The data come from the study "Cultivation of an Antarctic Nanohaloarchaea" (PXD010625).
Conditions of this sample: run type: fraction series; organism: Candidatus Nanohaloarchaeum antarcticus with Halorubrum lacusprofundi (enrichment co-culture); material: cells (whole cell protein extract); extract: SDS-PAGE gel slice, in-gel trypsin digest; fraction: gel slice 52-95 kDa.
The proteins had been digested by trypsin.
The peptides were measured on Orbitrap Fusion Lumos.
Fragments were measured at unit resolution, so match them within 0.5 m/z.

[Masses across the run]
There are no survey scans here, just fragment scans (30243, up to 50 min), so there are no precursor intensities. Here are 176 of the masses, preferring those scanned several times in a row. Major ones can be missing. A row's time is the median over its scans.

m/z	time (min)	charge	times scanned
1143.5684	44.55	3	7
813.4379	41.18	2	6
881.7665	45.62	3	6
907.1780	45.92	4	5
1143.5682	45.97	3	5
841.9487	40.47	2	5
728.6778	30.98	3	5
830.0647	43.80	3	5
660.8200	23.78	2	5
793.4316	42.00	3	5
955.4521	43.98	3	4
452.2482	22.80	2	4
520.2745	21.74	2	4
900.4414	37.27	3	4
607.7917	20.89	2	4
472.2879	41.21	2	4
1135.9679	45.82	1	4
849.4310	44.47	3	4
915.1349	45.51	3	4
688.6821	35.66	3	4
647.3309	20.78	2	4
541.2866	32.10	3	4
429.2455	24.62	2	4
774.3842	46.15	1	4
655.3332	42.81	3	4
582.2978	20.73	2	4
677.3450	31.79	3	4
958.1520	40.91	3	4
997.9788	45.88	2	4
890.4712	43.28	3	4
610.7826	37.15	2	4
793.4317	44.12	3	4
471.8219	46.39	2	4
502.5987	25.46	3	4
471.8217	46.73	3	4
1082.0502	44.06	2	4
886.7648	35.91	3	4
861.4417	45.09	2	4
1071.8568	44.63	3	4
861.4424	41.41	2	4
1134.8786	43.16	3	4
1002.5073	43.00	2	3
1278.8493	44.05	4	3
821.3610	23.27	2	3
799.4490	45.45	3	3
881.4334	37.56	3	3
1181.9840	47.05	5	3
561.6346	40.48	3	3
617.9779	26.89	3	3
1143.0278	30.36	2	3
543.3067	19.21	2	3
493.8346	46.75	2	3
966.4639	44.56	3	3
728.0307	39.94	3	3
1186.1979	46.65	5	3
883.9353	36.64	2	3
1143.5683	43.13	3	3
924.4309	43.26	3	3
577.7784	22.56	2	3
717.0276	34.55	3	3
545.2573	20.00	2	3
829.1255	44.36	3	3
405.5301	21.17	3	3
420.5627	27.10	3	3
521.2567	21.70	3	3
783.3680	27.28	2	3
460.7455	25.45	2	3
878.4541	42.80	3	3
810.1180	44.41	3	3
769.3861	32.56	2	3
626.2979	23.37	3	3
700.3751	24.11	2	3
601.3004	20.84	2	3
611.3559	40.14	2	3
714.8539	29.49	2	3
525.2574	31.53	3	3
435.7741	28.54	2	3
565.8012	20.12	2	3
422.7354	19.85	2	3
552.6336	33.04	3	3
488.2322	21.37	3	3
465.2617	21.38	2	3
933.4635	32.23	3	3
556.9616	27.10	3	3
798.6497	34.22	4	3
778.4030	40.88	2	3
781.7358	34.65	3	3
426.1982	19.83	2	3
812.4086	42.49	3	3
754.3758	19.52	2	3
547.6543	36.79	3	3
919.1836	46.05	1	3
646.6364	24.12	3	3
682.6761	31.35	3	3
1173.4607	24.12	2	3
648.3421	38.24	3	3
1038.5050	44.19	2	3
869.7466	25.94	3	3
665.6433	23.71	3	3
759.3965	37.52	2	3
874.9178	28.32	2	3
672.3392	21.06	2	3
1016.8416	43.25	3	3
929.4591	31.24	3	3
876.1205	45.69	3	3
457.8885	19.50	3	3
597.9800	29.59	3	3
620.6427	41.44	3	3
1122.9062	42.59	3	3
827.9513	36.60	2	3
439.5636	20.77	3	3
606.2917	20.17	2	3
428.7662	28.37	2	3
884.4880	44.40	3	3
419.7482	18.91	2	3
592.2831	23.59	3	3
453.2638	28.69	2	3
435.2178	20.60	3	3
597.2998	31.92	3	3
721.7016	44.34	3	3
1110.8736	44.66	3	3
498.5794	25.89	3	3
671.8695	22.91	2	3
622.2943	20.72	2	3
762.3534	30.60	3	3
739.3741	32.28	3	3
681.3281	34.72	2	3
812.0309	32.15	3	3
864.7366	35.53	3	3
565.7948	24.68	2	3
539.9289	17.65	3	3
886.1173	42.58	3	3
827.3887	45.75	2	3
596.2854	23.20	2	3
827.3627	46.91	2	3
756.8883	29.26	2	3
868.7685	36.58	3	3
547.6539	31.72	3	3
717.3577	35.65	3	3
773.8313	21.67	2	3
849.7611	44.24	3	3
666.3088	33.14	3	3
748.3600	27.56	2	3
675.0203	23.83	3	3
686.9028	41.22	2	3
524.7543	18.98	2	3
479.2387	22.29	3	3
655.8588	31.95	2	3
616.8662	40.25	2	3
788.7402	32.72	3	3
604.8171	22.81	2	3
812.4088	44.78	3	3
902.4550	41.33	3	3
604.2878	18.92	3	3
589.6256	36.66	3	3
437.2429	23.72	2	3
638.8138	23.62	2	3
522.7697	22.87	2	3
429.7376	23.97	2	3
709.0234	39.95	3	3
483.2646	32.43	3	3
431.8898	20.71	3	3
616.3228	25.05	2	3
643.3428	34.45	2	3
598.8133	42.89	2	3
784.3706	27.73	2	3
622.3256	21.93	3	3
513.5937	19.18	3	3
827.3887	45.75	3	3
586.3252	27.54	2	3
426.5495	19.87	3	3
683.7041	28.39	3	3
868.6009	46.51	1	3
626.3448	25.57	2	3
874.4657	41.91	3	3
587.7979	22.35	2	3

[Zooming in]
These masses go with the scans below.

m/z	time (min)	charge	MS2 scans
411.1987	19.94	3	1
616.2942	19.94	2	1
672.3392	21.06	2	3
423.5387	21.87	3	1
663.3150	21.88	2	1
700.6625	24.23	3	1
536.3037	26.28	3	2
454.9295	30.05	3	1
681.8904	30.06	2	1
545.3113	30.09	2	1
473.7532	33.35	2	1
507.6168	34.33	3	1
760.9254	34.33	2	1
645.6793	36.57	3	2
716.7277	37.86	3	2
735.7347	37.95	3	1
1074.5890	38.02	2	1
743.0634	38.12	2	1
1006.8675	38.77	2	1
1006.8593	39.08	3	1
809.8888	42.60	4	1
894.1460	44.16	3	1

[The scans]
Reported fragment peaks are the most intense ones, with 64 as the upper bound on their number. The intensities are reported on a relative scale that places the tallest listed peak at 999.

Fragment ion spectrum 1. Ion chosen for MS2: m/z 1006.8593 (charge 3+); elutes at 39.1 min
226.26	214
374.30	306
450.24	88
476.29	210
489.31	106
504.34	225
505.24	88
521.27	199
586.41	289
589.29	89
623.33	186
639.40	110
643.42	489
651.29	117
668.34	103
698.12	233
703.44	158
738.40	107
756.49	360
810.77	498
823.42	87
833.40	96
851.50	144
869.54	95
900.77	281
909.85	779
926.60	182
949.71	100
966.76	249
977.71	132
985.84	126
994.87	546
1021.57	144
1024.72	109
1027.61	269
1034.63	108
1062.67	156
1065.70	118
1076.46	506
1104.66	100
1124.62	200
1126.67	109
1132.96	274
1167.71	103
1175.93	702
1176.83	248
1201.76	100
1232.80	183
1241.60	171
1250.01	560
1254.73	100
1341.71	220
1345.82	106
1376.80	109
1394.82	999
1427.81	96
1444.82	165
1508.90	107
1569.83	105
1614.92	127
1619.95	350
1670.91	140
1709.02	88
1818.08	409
Candidates:
  YGDNAFSLYGLPTPKPGNVTGILGPN(+0.98)GIGK | confident
Peak assignments: 374.30 is y4, 489.31 is y5 +N(+0.98), 586.41 is y6 +P, 643.42 is y7 +G, 756.49 is y8 +L, 869.54 is y9 +I, 926.60 is y10 +G, 1027.61 is y11 +T, 1126.67 is y12 +V, 1394.82 is y15 +PGN, 698.12 is y15^2, 1619.95 is y17 +PK, 810.77 is y17^2, 1818.08 is y19 +PT, 909.85 is y19^2, 994.87 is y21^2 +GL, 1076.46 is y22^2 +Y, 1132.96 is y23^2 +L, 1175.93 is y24^2 +S, 1250.01 is y25^2 +F, 450.24 is b4, 521.27 is b5 +A, 668.34 is b6 +F, 1201.76 is b11, 1376.80 is y15-H2O, 900.77 is y19-H2O^2, 985.84 is y21-H2O^2, 651.29 is b6-NH3, 1427.81 is b29-H2O^2, 738.40 is b7-NH3 or y8-H2O

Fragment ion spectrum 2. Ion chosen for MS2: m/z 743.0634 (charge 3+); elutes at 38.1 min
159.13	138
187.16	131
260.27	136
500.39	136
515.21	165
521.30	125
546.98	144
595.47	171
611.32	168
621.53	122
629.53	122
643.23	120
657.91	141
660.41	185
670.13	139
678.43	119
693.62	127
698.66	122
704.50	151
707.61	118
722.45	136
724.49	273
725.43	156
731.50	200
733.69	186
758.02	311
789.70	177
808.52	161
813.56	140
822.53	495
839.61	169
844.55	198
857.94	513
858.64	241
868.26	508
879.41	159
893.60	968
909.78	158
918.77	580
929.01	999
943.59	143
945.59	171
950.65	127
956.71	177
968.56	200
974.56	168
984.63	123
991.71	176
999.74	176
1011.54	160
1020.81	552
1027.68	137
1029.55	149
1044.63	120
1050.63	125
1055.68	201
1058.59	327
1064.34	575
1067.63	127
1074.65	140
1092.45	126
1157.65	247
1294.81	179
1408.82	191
Candidates:
  VSGFTGVAVNHVDVLAGLDDLK picked at isotope +1 | confident
Peak assignments: 260.27 is y2 +LK, 660.41 is y6, 731.50 is y7 +A, 844.55 is y8 +L, 943.59 is y9 +V, 1058.59 is y10 +D, 1157.65 is y11 +V, 1294.81 is y12 +H, 1408.82 is y13 +N, 839.61 is y16^2 +VAV, 868.26 is y17^2 +G, 918.77 is y18^2 +T, 1020.81 is y20^2 +GF, 1064.34 is y21^2 +S, 187.16 is b2 +VS, 159.13 is a2

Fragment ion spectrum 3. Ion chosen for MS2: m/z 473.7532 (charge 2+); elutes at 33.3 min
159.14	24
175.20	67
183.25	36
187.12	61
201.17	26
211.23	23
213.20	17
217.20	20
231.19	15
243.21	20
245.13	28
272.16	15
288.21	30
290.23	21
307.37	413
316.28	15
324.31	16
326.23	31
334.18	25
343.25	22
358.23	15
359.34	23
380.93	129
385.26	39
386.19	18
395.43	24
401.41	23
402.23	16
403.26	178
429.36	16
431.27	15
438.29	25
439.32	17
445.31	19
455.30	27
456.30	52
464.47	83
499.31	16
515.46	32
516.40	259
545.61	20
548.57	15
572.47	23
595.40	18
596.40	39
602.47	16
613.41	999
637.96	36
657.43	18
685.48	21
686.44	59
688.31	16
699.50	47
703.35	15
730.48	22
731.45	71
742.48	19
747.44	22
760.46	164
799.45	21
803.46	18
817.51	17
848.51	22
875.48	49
Candidates:
  ADFPILDR | confident
Peak assignments: 175.20 is y1 +R, 290.23 is y2 +D, 403.26 is y3 +L, 516.40 is y4 +I, 613.41 is y5 +P, 307.37 is y5^2, 760.46 is y6 +F, 380.93 is y6^2, 875.48 is y7 +D, 438.29 is y7^2, 187.12 is b2 +AD, 334.18 is b3 +F, 431.27 is b4 +P, 657.43 is b6 +IL, 385.26 is y3-H2O, 596.40 is y5-NH3, 159.14 is a2, 464.47 is parent-H2O^2

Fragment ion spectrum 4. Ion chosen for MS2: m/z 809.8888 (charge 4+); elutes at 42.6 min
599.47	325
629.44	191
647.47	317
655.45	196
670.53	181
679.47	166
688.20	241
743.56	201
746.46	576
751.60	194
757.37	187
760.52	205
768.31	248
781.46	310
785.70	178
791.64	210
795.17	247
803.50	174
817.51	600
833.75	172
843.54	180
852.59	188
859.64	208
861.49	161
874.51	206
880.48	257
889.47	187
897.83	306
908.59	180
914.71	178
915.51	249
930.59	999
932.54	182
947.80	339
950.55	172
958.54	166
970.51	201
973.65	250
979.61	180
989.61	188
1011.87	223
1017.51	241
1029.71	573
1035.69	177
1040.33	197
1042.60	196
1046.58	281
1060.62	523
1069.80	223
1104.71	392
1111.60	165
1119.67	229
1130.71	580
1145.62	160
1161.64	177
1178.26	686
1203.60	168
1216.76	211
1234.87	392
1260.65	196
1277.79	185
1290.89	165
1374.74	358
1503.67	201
Candidates:
  ASEEAPAIIFFDEIDSIAGKRDDGGDVENR | fairly confident
Peak assignments: 746.46 is y7, 861.49 is y8 +D, 1260.65 is y11 +KRD, 795.17 is y15^2, 852.59 is y16^2 +D, 973.65 is y18^2 +EI, 1104.71 is y20^2 +FD, 1178.26 is y21^2 +F, 1234.87 is y22^2 +I, 1029.71 is b10, 859.64 is b16-H2O^2

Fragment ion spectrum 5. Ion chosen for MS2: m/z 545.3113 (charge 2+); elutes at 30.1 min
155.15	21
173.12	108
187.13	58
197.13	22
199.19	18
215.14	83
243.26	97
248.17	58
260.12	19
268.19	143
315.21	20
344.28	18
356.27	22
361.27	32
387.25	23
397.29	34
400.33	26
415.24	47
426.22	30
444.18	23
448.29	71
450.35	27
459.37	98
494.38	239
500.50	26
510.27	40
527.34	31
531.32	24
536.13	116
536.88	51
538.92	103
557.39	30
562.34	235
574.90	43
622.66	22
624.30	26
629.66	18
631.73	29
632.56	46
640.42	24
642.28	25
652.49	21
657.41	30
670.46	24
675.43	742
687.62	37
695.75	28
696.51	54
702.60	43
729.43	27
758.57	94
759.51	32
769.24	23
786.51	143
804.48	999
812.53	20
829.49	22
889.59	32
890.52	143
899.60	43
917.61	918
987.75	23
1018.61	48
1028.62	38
Candidates:
  ATLELNSITK | confident
Peak assignments: 248.17 is y2 +TK, 361.27 is y3 +I, 448.29 is y4 +S, 562.34 is y5 +N, 675.43 is y6 +L, 804.48 is y7 +E, 917.61 is y8 +L, 459.37 is y8^2, 1018.61 is y9 +T, 173.12 is b2 +AT, 415.24 is b4 +LE, 642.28 is b6 +LN, 729.43 is b7 +S, 344.28 is y3-NH3, 657.41 is y6-H2O, 786.51 is y7-H2O, 899.60 is y8-H2O, 155.15 is b2-H2O, 268.19 is b3-H2O, 397.29 is b4-H2O, 510.27 is b5-H2O, 624.30 is b6-H2O, 387.25 is a4, 536.13 is parent-H2O^2

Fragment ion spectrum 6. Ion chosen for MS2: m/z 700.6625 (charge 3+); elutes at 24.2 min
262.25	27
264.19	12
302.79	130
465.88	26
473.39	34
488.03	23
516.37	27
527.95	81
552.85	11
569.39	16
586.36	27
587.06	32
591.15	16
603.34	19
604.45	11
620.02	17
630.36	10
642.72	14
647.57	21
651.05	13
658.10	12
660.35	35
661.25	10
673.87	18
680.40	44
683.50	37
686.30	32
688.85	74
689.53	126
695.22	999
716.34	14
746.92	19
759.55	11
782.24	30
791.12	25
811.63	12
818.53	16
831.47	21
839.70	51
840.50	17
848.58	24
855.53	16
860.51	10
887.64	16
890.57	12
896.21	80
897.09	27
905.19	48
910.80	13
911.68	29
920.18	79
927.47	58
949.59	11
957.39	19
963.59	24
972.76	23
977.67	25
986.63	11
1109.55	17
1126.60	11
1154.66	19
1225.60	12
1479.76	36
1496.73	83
Candidates:
  QYLDADRTYPTGDGRESR | confident
Peak assignments: 262.25 is y2 +SR, 302.79 is y5^2 +GRE, 488.03 is y9^2, 465.88 is y12^3 +RTY, 791.12 is y14^2 +AD, 527.95 is y14^3, 848.58 is y15^2 +D, 905.19 is y16^2 +L, 1496.73 is b13, 920.18 is b16^2 +GRE, 586.36 is y5-H2O, 688.85 is y12-H2O^2, 977.67 is y17-H2O^2

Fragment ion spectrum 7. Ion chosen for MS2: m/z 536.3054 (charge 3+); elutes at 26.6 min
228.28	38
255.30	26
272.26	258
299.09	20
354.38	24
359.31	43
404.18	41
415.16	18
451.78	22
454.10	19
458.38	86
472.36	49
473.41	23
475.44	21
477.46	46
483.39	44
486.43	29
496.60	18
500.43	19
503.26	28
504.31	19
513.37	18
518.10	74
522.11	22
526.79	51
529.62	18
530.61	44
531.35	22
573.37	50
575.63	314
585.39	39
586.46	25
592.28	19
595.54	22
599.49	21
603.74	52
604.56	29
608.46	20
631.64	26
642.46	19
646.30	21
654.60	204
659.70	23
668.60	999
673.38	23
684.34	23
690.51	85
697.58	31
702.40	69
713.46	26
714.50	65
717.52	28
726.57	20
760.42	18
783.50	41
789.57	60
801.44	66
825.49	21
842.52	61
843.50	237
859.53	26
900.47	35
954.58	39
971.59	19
Candidates:
  ARRPLLVVEDGEPR | confident
Peak assignments: 272.26 is y2 +PR, 458.38 is y4 +GE, 573.37 is y5 +D, 702.40 is y6 +E, 801.44 is y7 +V, 900.47 is y8 +V, 228.28 is b2 +AR, 518.10 is b9^2, 575.63 is b10^2 +D, 668.60 is b12^2 +GE, 684.34 is y6-H2O, 690.51 is y12^2 or b6-NH3

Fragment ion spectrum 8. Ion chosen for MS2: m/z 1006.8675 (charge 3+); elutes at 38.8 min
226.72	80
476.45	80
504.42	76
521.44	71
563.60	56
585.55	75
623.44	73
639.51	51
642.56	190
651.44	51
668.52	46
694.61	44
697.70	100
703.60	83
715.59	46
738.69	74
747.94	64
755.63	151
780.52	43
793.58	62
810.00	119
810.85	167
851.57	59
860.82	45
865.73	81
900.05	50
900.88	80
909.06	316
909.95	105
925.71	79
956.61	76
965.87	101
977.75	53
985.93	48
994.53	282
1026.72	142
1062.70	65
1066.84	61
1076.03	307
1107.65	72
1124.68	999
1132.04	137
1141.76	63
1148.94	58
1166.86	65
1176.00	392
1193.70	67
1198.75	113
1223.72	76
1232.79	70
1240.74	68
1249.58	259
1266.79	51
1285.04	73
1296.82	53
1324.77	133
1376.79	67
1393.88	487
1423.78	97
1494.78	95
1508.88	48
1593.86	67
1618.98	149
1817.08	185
Candidates:
  YGDNAFSLYGLPTPKPGNVTGILGPNGIGK picked at isotope +1 | confident
Peak assignments: 585.55 is y6, 642.56 is y7 +G, 755.63 is y8 +L, 925.71 is y10 +GI, 1026.72 is y11 +T, 563.60 is y12^2 +V, 1296.82 is y14 +GN, 1393.88 is y15 +P, 697.70 is y15^2, 1618.98 is y17 +PK, 810.00 is y17^2, 860.82 is y18^2 +T, 1817.08 is y19 +P, 909.06 is y19^2, 965.87 is y20^2 +L, 994.53 is y21^2 +G, 1176.00 is y24^2 +SLY, 1249.58 is y25^2 +F, 1285.04 is y26^2 +A, 521.44 is b5, 668.52 is b6 +F, 1107.65 is y12-H2O, 1376.79 is y15-NH3, 1166.86 is y24-H2O^2, 504.42 is b5-NH3, 651.44 is b6-NH3, 1132.04 is b22^2 or y23^2

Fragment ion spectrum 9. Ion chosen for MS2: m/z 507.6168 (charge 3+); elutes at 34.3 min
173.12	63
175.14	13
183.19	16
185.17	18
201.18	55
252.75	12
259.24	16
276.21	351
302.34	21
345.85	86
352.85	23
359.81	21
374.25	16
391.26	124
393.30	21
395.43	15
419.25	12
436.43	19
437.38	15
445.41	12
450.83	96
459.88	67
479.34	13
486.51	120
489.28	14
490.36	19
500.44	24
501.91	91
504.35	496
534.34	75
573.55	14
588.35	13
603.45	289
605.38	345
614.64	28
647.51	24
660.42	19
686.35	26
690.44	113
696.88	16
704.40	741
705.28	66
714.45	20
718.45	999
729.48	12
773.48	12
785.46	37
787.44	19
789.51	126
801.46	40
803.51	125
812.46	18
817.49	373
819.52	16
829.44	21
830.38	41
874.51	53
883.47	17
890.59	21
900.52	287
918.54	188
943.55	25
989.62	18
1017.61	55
Candidates:
  YRVDALVTVIDTR | confident
Peak assignments: 276.21 is y2 +TR, 391.26 is y3 +D, 504.35 is y4 +I, 603.45 is y5 +V, 704.40 is y6 +T, 352.85 is y6^2, 803.51 is y7 +V, 534.34 is b4, 605.38 is b5 +A, 718.45 is b6 +L, 359.81 is b6^2, 817.49 is b7 +V, 918.54 is b8 +T, 459.88 is b8^2, 1017.61 is b9 +V, 785.46 is y7-H2O, 393.30 is y7-H2O^2, 900.52 is b8-H2O, 450.83 is b8-H2O^2, 500.44 is b9-H2O^2, 690.44 is a6, 789.51 is a7, 501.91 is parent-H2O^3, 705.28 is y6 M+1

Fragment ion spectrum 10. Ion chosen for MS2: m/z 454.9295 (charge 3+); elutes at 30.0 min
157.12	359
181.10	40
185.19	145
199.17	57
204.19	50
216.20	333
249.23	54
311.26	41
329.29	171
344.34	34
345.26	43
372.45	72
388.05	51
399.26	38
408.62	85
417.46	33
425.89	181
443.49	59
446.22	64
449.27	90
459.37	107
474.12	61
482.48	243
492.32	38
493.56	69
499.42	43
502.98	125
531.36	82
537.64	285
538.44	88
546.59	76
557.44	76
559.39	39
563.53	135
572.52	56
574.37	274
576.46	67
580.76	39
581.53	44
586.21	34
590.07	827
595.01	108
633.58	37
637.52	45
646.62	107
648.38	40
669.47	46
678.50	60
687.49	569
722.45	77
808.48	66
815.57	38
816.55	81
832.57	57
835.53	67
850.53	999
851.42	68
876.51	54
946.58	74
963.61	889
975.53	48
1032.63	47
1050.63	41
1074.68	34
Candidates:
  ALSQLYLDRVGK | confident
Peak assignments: 204.19 is y2 +GK, 459.37 is y4 +RV, 574.37 is y5 +D, 687.49 is y6 +L, 344.34 is y6^2, 850.53 is y7 +Y, 425.89 is y7^2, 963.61 is y8 +L, 482.48 is y8^2, 546.59 is y9^2 +Q, 590.07 is y10^2 +S, 646.62 is y11^2 +L, 185.19 is b2 +AL, 669.47 is y6-H2O, 946.58 is y8-NH3, 1074.68 is y9-NH3, 157.12 is a2, 449.27 is parent-H2O^3, 851.42 is y7 M+1

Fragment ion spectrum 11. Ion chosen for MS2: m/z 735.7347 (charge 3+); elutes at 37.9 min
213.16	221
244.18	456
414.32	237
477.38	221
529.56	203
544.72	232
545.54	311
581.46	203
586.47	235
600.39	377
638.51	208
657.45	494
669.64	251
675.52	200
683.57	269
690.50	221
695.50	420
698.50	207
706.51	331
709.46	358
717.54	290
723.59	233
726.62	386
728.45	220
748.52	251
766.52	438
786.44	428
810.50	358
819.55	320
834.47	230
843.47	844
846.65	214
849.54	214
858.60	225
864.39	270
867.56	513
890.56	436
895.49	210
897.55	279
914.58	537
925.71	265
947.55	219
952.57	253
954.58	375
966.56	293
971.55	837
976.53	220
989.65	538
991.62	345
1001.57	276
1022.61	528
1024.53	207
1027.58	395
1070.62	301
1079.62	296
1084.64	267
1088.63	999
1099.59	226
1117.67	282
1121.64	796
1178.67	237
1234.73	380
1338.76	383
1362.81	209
Candidates: none found

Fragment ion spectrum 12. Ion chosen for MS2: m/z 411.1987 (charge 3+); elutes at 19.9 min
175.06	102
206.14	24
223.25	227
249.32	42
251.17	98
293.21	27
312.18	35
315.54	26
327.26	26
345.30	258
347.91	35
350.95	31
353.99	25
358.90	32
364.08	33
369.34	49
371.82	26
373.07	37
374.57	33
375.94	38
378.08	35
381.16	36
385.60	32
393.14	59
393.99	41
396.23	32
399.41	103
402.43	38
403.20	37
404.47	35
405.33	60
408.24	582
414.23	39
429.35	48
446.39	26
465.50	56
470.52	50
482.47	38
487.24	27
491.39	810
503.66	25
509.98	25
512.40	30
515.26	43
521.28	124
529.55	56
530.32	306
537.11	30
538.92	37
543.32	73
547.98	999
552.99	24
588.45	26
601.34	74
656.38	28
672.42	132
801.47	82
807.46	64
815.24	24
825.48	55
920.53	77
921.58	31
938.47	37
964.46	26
Candidates:
  HLYEAGDRDR | confident
Peak assignments: 175.06 is y1 +R, 446.39 is y3 +RD, 345.30 is y6^2 +AGD, 491.39 is y8^2 +YE, 547.98 is y9^2 +L, 251.17 is b2 +HL, 414.23 is b3 +Y, 672.42 is y6-NH3, 801.47 is y7-NH3, 396.23 is b3-H2O, 223.25 is a2

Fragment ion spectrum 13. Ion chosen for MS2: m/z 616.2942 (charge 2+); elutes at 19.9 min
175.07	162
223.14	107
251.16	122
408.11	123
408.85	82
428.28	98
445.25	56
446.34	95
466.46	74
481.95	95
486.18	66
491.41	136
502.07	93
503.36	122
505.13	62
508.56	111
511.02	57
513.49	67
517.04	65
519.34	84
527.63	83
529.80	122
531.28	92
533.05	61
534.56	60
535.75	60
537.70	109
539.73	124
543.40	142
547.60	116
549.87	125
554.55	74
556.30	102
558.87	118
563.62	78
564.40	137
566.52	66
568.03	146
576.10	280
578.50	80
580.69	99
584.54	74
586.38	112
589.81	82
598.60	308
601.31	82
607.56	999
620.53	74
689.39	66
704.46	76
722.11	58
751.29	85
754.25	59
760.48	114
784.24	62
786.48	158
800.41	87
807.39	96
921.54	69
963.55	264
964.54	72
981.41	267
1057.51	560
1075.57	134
The same neutral mass as scan 12, at another charge and at about the same time. Recurring here: that scan's b2, y1, y3 and y8^2.
Candidates:
  HLYEAGDRDR | confident
Peak assignments: 175.07 is y1 +R, 446.34 is y3 +RD, 689.39 is y6 +AGD, 981.41 is y8 +YE, 491.41 is y8^2, 251.16 is b2 +HL, 543.40 is b4 +YE, 786.48 is b7 +AGD, 1057.51 is b9 +RD, 428.28 is y3-H2O, 601.31 is y5-NH3, 800.41 is y7-H2O, 963.55 is y8-H2O, 223.14 is a2, 607.56 is parent-H2O^2

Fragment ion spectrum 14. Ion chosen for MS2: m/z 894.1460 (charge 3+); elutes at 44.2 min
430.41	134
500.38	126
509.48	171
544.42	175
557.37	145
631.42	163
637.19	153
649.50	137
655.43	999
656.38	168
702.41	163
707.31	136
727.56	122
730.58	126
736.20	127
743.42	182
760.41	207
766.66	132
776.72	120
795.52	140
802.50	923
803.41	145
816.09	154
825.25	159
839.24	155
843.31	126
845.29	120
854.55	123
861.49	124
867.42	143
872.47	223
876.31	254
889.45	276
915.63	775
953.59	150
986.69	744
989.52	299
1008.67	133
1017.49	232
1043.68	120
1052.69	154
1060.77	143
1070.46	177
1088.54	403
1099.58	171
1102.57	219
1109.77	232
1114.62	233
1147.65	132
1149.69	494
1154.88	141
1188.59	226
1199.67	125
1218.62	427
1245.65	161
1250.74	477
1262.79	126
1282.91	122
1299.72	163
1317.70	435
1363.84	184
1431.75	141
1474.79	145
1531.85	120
Candidates:
  GFKLADQEVDDVLTYALFPQIGLK | fairly confident
Peak assignments: 430.41 is y4, 655.43 is y6 +PQ, 802.50 is y7 +F, 915.63 is y8 +L, 986.69 is y9 +A, 1149.69 is y10 +Y, 1250.74 is y11 +T, 1363.84 is y12 +L, 760.41 is b7, 889.45 is b8 +E, 1218.62 is b11 +VDD, 1317.70 is b12 +V, 1531.85 is b14 +LT, 766.66 is b14^2, 743.42 is b7-NH3, 872.47 is b8-NH3, 861.49 is a8, 656.38 is y6 M+1, 803.41 is y7 M+1

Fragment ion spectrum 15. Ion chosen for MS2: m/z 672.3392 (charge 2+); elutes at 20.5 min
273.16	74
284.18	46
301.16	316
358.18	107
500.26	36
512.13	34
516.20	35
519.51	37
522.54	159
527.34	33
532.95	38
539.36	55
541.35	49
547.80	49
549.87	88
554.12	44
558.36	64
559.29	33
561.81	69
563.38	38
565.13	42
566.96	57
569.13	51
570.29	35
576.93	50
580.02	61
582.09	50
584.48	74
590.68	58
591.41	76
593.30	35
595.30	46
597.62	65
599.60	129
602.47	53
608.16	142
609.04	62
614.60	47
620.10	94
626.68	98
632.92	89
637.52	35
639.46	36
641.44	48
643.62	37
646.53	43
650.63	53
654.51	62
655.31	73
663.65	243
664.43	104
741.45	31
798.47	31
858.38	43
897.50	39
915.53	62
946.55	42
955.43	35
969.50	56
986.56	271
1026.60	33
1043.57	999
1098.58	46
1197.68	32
Candidates:
  YHPNVSRDEVK | fairly confident
Peak assignments: 946.55 is y8, 1043.57 is y9 +P, 522.54 is y9^2, 301.16 is b2 +YH, 512.13 is b4 +PN, 969.50 is b8, 1098.58 is b9 +E, 549.87 is b9^2, 1197.68 is b10 +V, 599.60 is b10^2, 1026.60 is y9-NH3, 593.30 is b5-H2O, 273.16 is a2, 358.18 is y3-NH3 or y6-H2O^2, 663.65 is parent-H2O^2

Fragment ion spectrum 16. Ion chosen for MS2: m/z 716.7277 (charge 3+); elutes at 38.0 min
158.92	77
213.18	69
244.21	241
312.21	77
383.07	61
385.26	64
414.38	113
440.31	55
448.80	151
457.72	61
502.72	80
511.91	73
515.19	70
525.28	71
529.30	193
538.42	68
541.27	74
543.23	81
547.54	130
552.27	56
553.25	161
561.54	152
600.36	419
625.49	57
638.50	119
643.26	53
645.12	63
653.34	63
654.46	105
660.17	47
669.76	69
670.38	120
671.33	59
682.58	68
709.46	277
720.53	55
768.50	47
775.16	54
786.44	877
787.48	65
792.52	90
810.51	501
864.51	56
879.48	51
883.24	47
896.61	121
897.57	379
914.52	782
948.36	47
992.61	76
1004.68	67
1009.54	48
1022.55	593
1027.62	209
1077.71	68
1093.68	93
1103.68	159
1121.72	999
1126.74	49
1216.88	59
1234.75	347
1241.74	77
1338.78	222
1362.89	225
Candidates:
  KEIGPIATPDVIQWADGLPK | confident
Peak assignments: 244.21 is y2 +PK, 414.38 is y4 +GL, 529.30 is y5 +D, 600.36 is y6 +A, 786.44 is y7 +W, 914.52 is y8 +Q, 457.72 is y8^2, 1027.62 is y9 +I, 1126.74 is y10 +V, 1241.74 is y11 +D, 1338.78 is y12 +P, 720.53 is y13^2 +T, 525.28 is b5, 638.50 is b6 +I, 709.46 is b7 +A, 1022.55 is b10 +TPD, 511.91 is b10^2, 1121.72 is b11 +V, 561.54 is b11^2, 1234.75 is b12 +I, 1362.89 is b13 +Q, 775.16 is b14^2 +W, 896.61 is b17^2 +ADG, 768.50 is y7-H2O, 897.57 is y8-NH3, 1009.54 is y9-H2O, 792.52 is b8-H2O, 1004.68 is b10-H2O, 1103.68 is b11-H2O, 992.61 is b19-H2O^2, 1093.68 is a11, 810.51 is b8 or b15^2, 787.48 is y7 M+1

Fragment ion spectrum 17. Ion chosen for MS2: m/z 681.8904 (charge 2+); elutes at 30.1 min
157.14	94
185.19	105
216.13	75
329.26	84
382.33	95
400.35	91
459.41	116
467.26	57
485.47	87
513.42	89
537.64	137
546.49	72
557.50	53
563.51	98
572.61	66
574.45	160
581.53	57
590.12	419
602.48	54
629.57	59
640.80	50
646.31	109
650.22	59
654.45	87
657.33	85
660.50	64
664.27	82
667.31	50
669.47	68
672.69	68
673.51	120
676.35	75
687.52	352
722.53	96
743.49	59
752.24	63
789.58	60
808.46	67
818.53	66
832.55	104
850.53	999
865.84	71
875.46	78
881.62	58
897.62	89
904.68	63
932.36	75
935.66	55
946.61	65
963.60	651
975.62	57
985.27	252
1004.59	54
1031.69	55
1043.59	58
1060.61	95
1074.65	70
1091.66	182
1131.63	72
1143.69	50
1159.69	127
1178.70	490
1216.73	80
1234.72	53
Same neutral mass as scan 10, in a different charge state and at about the same time. The peaks in common include scan 10's y4, y5, y6, y7, y8, y9^2, y10^2 and y11^2.
Candidates:
  ALSQLYLDRVGK | confident
Peak assignments: 459.41 is y4, 574.45 is y5 +D, 687.52 is y6 +L, 850.53 is y7 +Y, 963.60 is y8 +L, 1091.66 is y9 +Q, 546.49 is y9^2, 1178.70 is y10 +S, 590.12 is y10^2, 646.31 is y11^2 +L, 185.19 is b2 +AL, 400.35 is b4 +SQ, 513.42 is b5 +L, 676.35 is b6 +Y, 789.58 is b7 +L, 1060.61 is b9 +DR, 1159.69 is b10 +V, 1216.73 is b11 +G, 669.47 is y6-H2O, 832.55 is y7-H2O, 946.61 is y8-NH3, 1074.65 is y9-NH3, 382.33 is b4-H2O, 1043.59 is b9-NH3, 157.14 is a2, 485.47 is a5

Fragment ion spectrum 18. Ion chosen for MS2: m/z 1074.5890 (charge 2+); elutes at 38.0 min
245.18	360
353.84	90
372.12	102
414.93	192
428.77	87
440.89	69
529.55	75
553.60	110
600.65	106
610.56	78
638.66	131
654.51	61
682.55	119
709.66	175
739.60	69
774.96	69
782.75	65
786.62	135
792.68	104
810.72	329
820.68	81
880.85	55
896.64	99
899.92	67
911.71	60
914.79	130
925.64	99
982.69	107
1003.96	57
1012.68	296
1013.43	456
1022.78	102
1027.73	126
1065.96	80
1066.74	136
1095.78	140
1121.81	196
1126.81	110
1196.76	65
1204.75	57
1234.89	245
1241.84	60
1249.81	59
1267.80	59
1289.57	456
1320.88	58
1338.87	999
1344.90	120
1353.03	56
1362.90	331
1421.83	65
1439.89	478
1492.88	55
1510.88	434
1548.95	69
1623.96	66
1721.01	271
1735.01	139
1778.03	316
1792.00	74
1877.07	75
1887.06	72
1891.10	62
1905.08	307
The same neutral mass as scan 16, in a different charge state and at about the same time. Recurring here: that scan's y5, y6, y7, y8, y9, y10, y11 and y12.
Candidates:
  KEIGPIATPDVIQWADGLPK | confident
Peak assignments: 529.55 is y5, 600.65 is y6 +A, 786.62 is y7 +W, 914.79 is y8 +Q, 1027.73 is y9 +I, 1126.81 is y10 +V, 1241.84 is y11 +D, 1338.87 is y12 +P, 1439.89 is y13 +T, 1510.88 is y14 +A, 1623.96 is y15 +I, 1721.01 is y16 +P, 1778.03 is y17 +G, 1891.10 is y18 +I, 638.66 is b6, 709.66 is b7 +A, 810.72 is b8 +T, 1022.78 is b10 +PD, 1121.81 is b11 +V, 1234.89 is b12 +I, 1362.90 is b13 +Q, 1548.95 is b14 +W, 1735.01 is b16 +AD, 1792.00 is b17 +G, 1905.08 is b18 +L, 1320.88 is y12-H2O, 1421.83 is y13-H2O, 1492.88 is y14-H2O, 880.85 is y17-H2O^2, 792.68 is b8-H2O, 1344.90 is b13-H2O, 1887.06 is b18-H2O, 610.56 is a6, 782.75 is a8, 1877.07 is a18, 896.64 is y8-H2O or b17^2, 1065.96 is parent-H2O^2

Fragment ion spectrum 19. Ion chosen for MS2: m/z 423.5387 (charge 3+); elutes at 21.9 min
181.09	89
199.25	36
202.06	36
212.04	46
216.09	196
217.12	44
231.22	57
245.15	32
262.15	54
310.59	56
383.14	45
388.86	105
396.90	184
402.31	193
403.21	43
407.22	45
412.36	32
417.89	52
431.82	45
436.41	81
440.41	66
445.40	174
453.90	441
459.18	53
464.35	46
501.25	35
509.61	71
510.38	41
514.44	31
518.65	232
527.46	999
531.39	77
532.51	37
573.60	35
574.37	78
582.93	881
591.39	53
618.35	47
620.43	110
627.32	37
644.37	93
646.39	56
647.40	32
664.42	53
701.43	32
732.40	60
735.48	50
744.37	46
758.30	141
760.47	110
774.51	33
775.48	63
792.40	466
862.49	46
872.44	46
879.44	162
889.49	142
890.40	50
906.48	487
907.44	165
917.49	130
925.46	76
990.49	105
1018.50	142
Candidates:
  SQFNGDRGPYK | confident
Peak assignments: 407.22 is y3 +PYK, 464.35 is y4 +G, 620.43 is y5 +R, 735.48 is y6 +D, 792.40 is y7 +G, 396.90 is y7^2, 906.48 is y8 +N, 453.90 is y8^2, 527.46 is y9^2 +F, 591.39 is y10^2 +Q, 216.09 is b2 +SQ, 862.49 is b8, 431.82 is b8^2, 889.49 is y8-NH3, 459.18 is b4-H2O, 890.40 is y8-NH3 M+1, 907.44 is y8 M+1

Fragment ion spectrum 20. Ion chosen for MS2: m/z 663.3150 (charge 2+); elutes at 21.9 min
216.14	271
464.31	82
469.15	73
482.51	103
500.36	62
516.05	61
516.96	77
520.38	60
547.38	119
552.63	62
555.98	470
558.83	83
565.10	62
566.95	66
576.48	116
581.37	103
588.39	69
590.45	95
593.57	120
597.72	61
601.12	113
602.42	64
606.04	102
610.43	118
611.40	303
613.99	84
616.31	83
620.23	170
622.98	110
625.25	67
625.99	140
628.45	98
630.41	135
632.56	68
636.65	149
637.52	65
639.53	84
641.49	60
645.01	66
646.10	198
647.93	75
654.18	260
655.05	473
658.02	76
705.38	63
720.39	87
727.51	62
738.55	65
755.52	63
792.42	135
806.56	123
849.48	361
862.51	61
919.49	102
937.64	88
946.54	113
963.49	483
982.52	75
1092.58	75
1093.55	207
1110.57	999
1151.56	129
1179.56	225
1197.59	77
Compared with scan 19, this peptide measures about 57.02 Da heavier. Recurring here: scan 19's b2 and y4. Shifted by that mass, divided by the ion's charge: scan 19's b8 to 919.49, y6 to 792.42, y7 to 849.48, y8 to 963.49, y8^2 to 482.51.
Candidates:
  SQFNGD(+57.02)RGPYK | leaning
Peak assignments: 464.31 is y4, 792.42 is y6 +D(+57.02)R, 849.48 is y7 +G, 963.49 is y8 +N, 482.51 is y8^2, 1110.57 is y9 +F, 555.98 is y9^2, 216.14 is b2 +SQ, 862.51 is b7, 919.49 is b8 +G, 1179.56 is b10 +PY, 590.45 is b10^2, 602.42 is y5-H2O, 946.54 is y8-NH3, 1092.58 is y9-H2O, 1093.55 is y9-NH3, 1151.56 is a10, 654.18 is parent-H2O^2

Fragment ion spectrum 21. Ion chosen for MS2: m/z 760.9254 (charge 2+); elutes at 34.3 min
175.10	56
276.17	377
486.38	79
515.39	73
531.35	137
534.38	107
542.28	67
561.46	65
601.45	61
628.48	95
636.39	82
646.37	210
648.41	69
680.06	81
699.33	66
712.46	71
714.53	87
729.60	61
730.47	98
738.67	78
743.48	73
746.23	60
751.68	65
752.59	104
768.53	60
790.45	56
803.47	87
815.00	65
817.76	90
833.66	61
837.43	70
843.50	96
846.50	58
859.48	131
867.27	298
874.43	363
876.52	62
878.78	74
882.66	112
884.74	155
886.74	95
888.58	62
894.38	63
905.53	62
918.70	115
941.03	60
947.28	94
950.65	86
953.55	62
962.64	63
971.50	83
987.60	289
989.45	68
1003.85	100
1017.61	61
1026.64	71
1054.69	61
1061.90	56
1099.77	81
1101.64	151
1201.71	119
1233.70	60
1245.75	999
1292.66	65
Same neutral mass as scan 9, in a different charge state and at about the same time. Recurring here: that scan's b4, b9, y2 and y7.
Candidates:
  YRVDALVTVIDTR | confident
Peak assignments: 175.10 is y1 +R, 276.17 is y2 +T, 803.47 is y7, 987.60 is y9 +AL, 1201.71 is y11 +VD, 601.45 is y11^2, 534.38 is b4, 1017.61 is b9, 1245.75 is b11 +ID, 486.38 is y4-H2O

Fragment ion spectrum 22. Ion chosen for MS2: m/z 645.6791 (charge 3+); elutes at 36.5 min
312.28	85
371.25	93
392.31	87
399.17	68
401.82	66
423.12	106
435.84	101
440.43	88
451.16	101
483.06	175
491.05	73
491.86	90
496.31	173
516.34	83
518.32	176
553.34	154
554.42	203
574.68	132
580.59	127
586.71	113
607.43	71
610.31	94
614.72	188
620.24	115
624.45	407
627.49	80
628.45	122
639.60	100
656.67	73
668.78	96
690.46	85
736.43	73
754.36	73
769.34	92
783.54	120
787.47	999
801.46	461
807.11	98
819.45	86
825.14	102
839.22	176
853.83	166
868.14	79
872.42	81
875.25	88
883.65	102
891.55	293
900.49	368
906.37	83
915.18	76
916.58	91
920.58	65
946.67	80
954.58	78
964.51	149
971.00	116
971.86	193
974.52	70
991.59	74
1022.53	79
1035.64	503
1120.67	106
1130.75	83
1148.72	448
Candidates:
  EAARPLYYALYALQHR | confident
Peak assignments: 312.28 is y2 +HR, 440.43 is y3 +Q, 553.34 is y4 +L, 624.45 is y5 +A, 787.47 is y6 +Y, 900.49 is y7 +L, 754.36 is y12^2, 868.14 is y14^2 +AR, 801.46 is b7, 964.51 is b8 +Y, 483.06 is b8^2, 1035.64 is b9 +A, 518.32 is b9^2, 1148.72 is b10 +L, 656.67 is b11^2 +Y, 607.43 is y5-NH3, 954.58 is y8-NH3, 783.54 is b7-H2O

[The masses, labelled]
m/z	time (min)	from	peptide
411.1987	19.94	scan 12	HLYEAGDRDR
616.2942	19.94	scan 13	HLYEAGDRDR
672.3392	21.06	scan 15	YHPNVSRDEVK
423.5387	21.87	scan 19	SQFNGDRGPYK
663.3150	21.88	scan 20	SQFNGD(+57.02)RGPYK (uncertain)
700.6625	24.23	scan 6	QYLDADRTYPTGDGRESR
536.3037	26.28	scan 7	ARRPLLVVEDGEPR
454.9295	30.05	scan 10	ALSQLYLDRVGK
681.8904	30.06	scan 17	ALSQLYLDRVGK
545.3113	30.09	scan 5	ATLELNSITK
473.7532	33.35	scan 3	ADFPILDR
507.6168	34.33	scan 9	YRVDALVTVIDTR
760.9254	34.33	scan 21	YRVDALVTVIDTR
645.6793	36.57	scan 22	EAARPLYYALYALQHR
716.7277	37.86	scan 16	KEIGPIATPDVIQWADGLPK
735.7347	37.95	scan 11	no label
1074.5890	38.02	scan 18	KEIGPIATPDVIQWADGLPK
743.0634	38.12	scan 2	VSGFTGVAVNHVDVLAGLDDLK picked at isotope +1
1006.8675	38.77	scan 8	YGDNAFSLYGLPTPKPGNVTGILGPNGIGK picked at isotope +1
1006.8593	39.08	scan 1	YGDNAFSLYGLPTPKPGNVTGILGPN(+0.98)GIGK
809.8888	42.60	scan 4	ASEEAPAIIFFDEIDSIAGKRDDGGDVENR
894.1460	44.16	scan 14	GFKLADQEVDDVLTYALFPQIGLK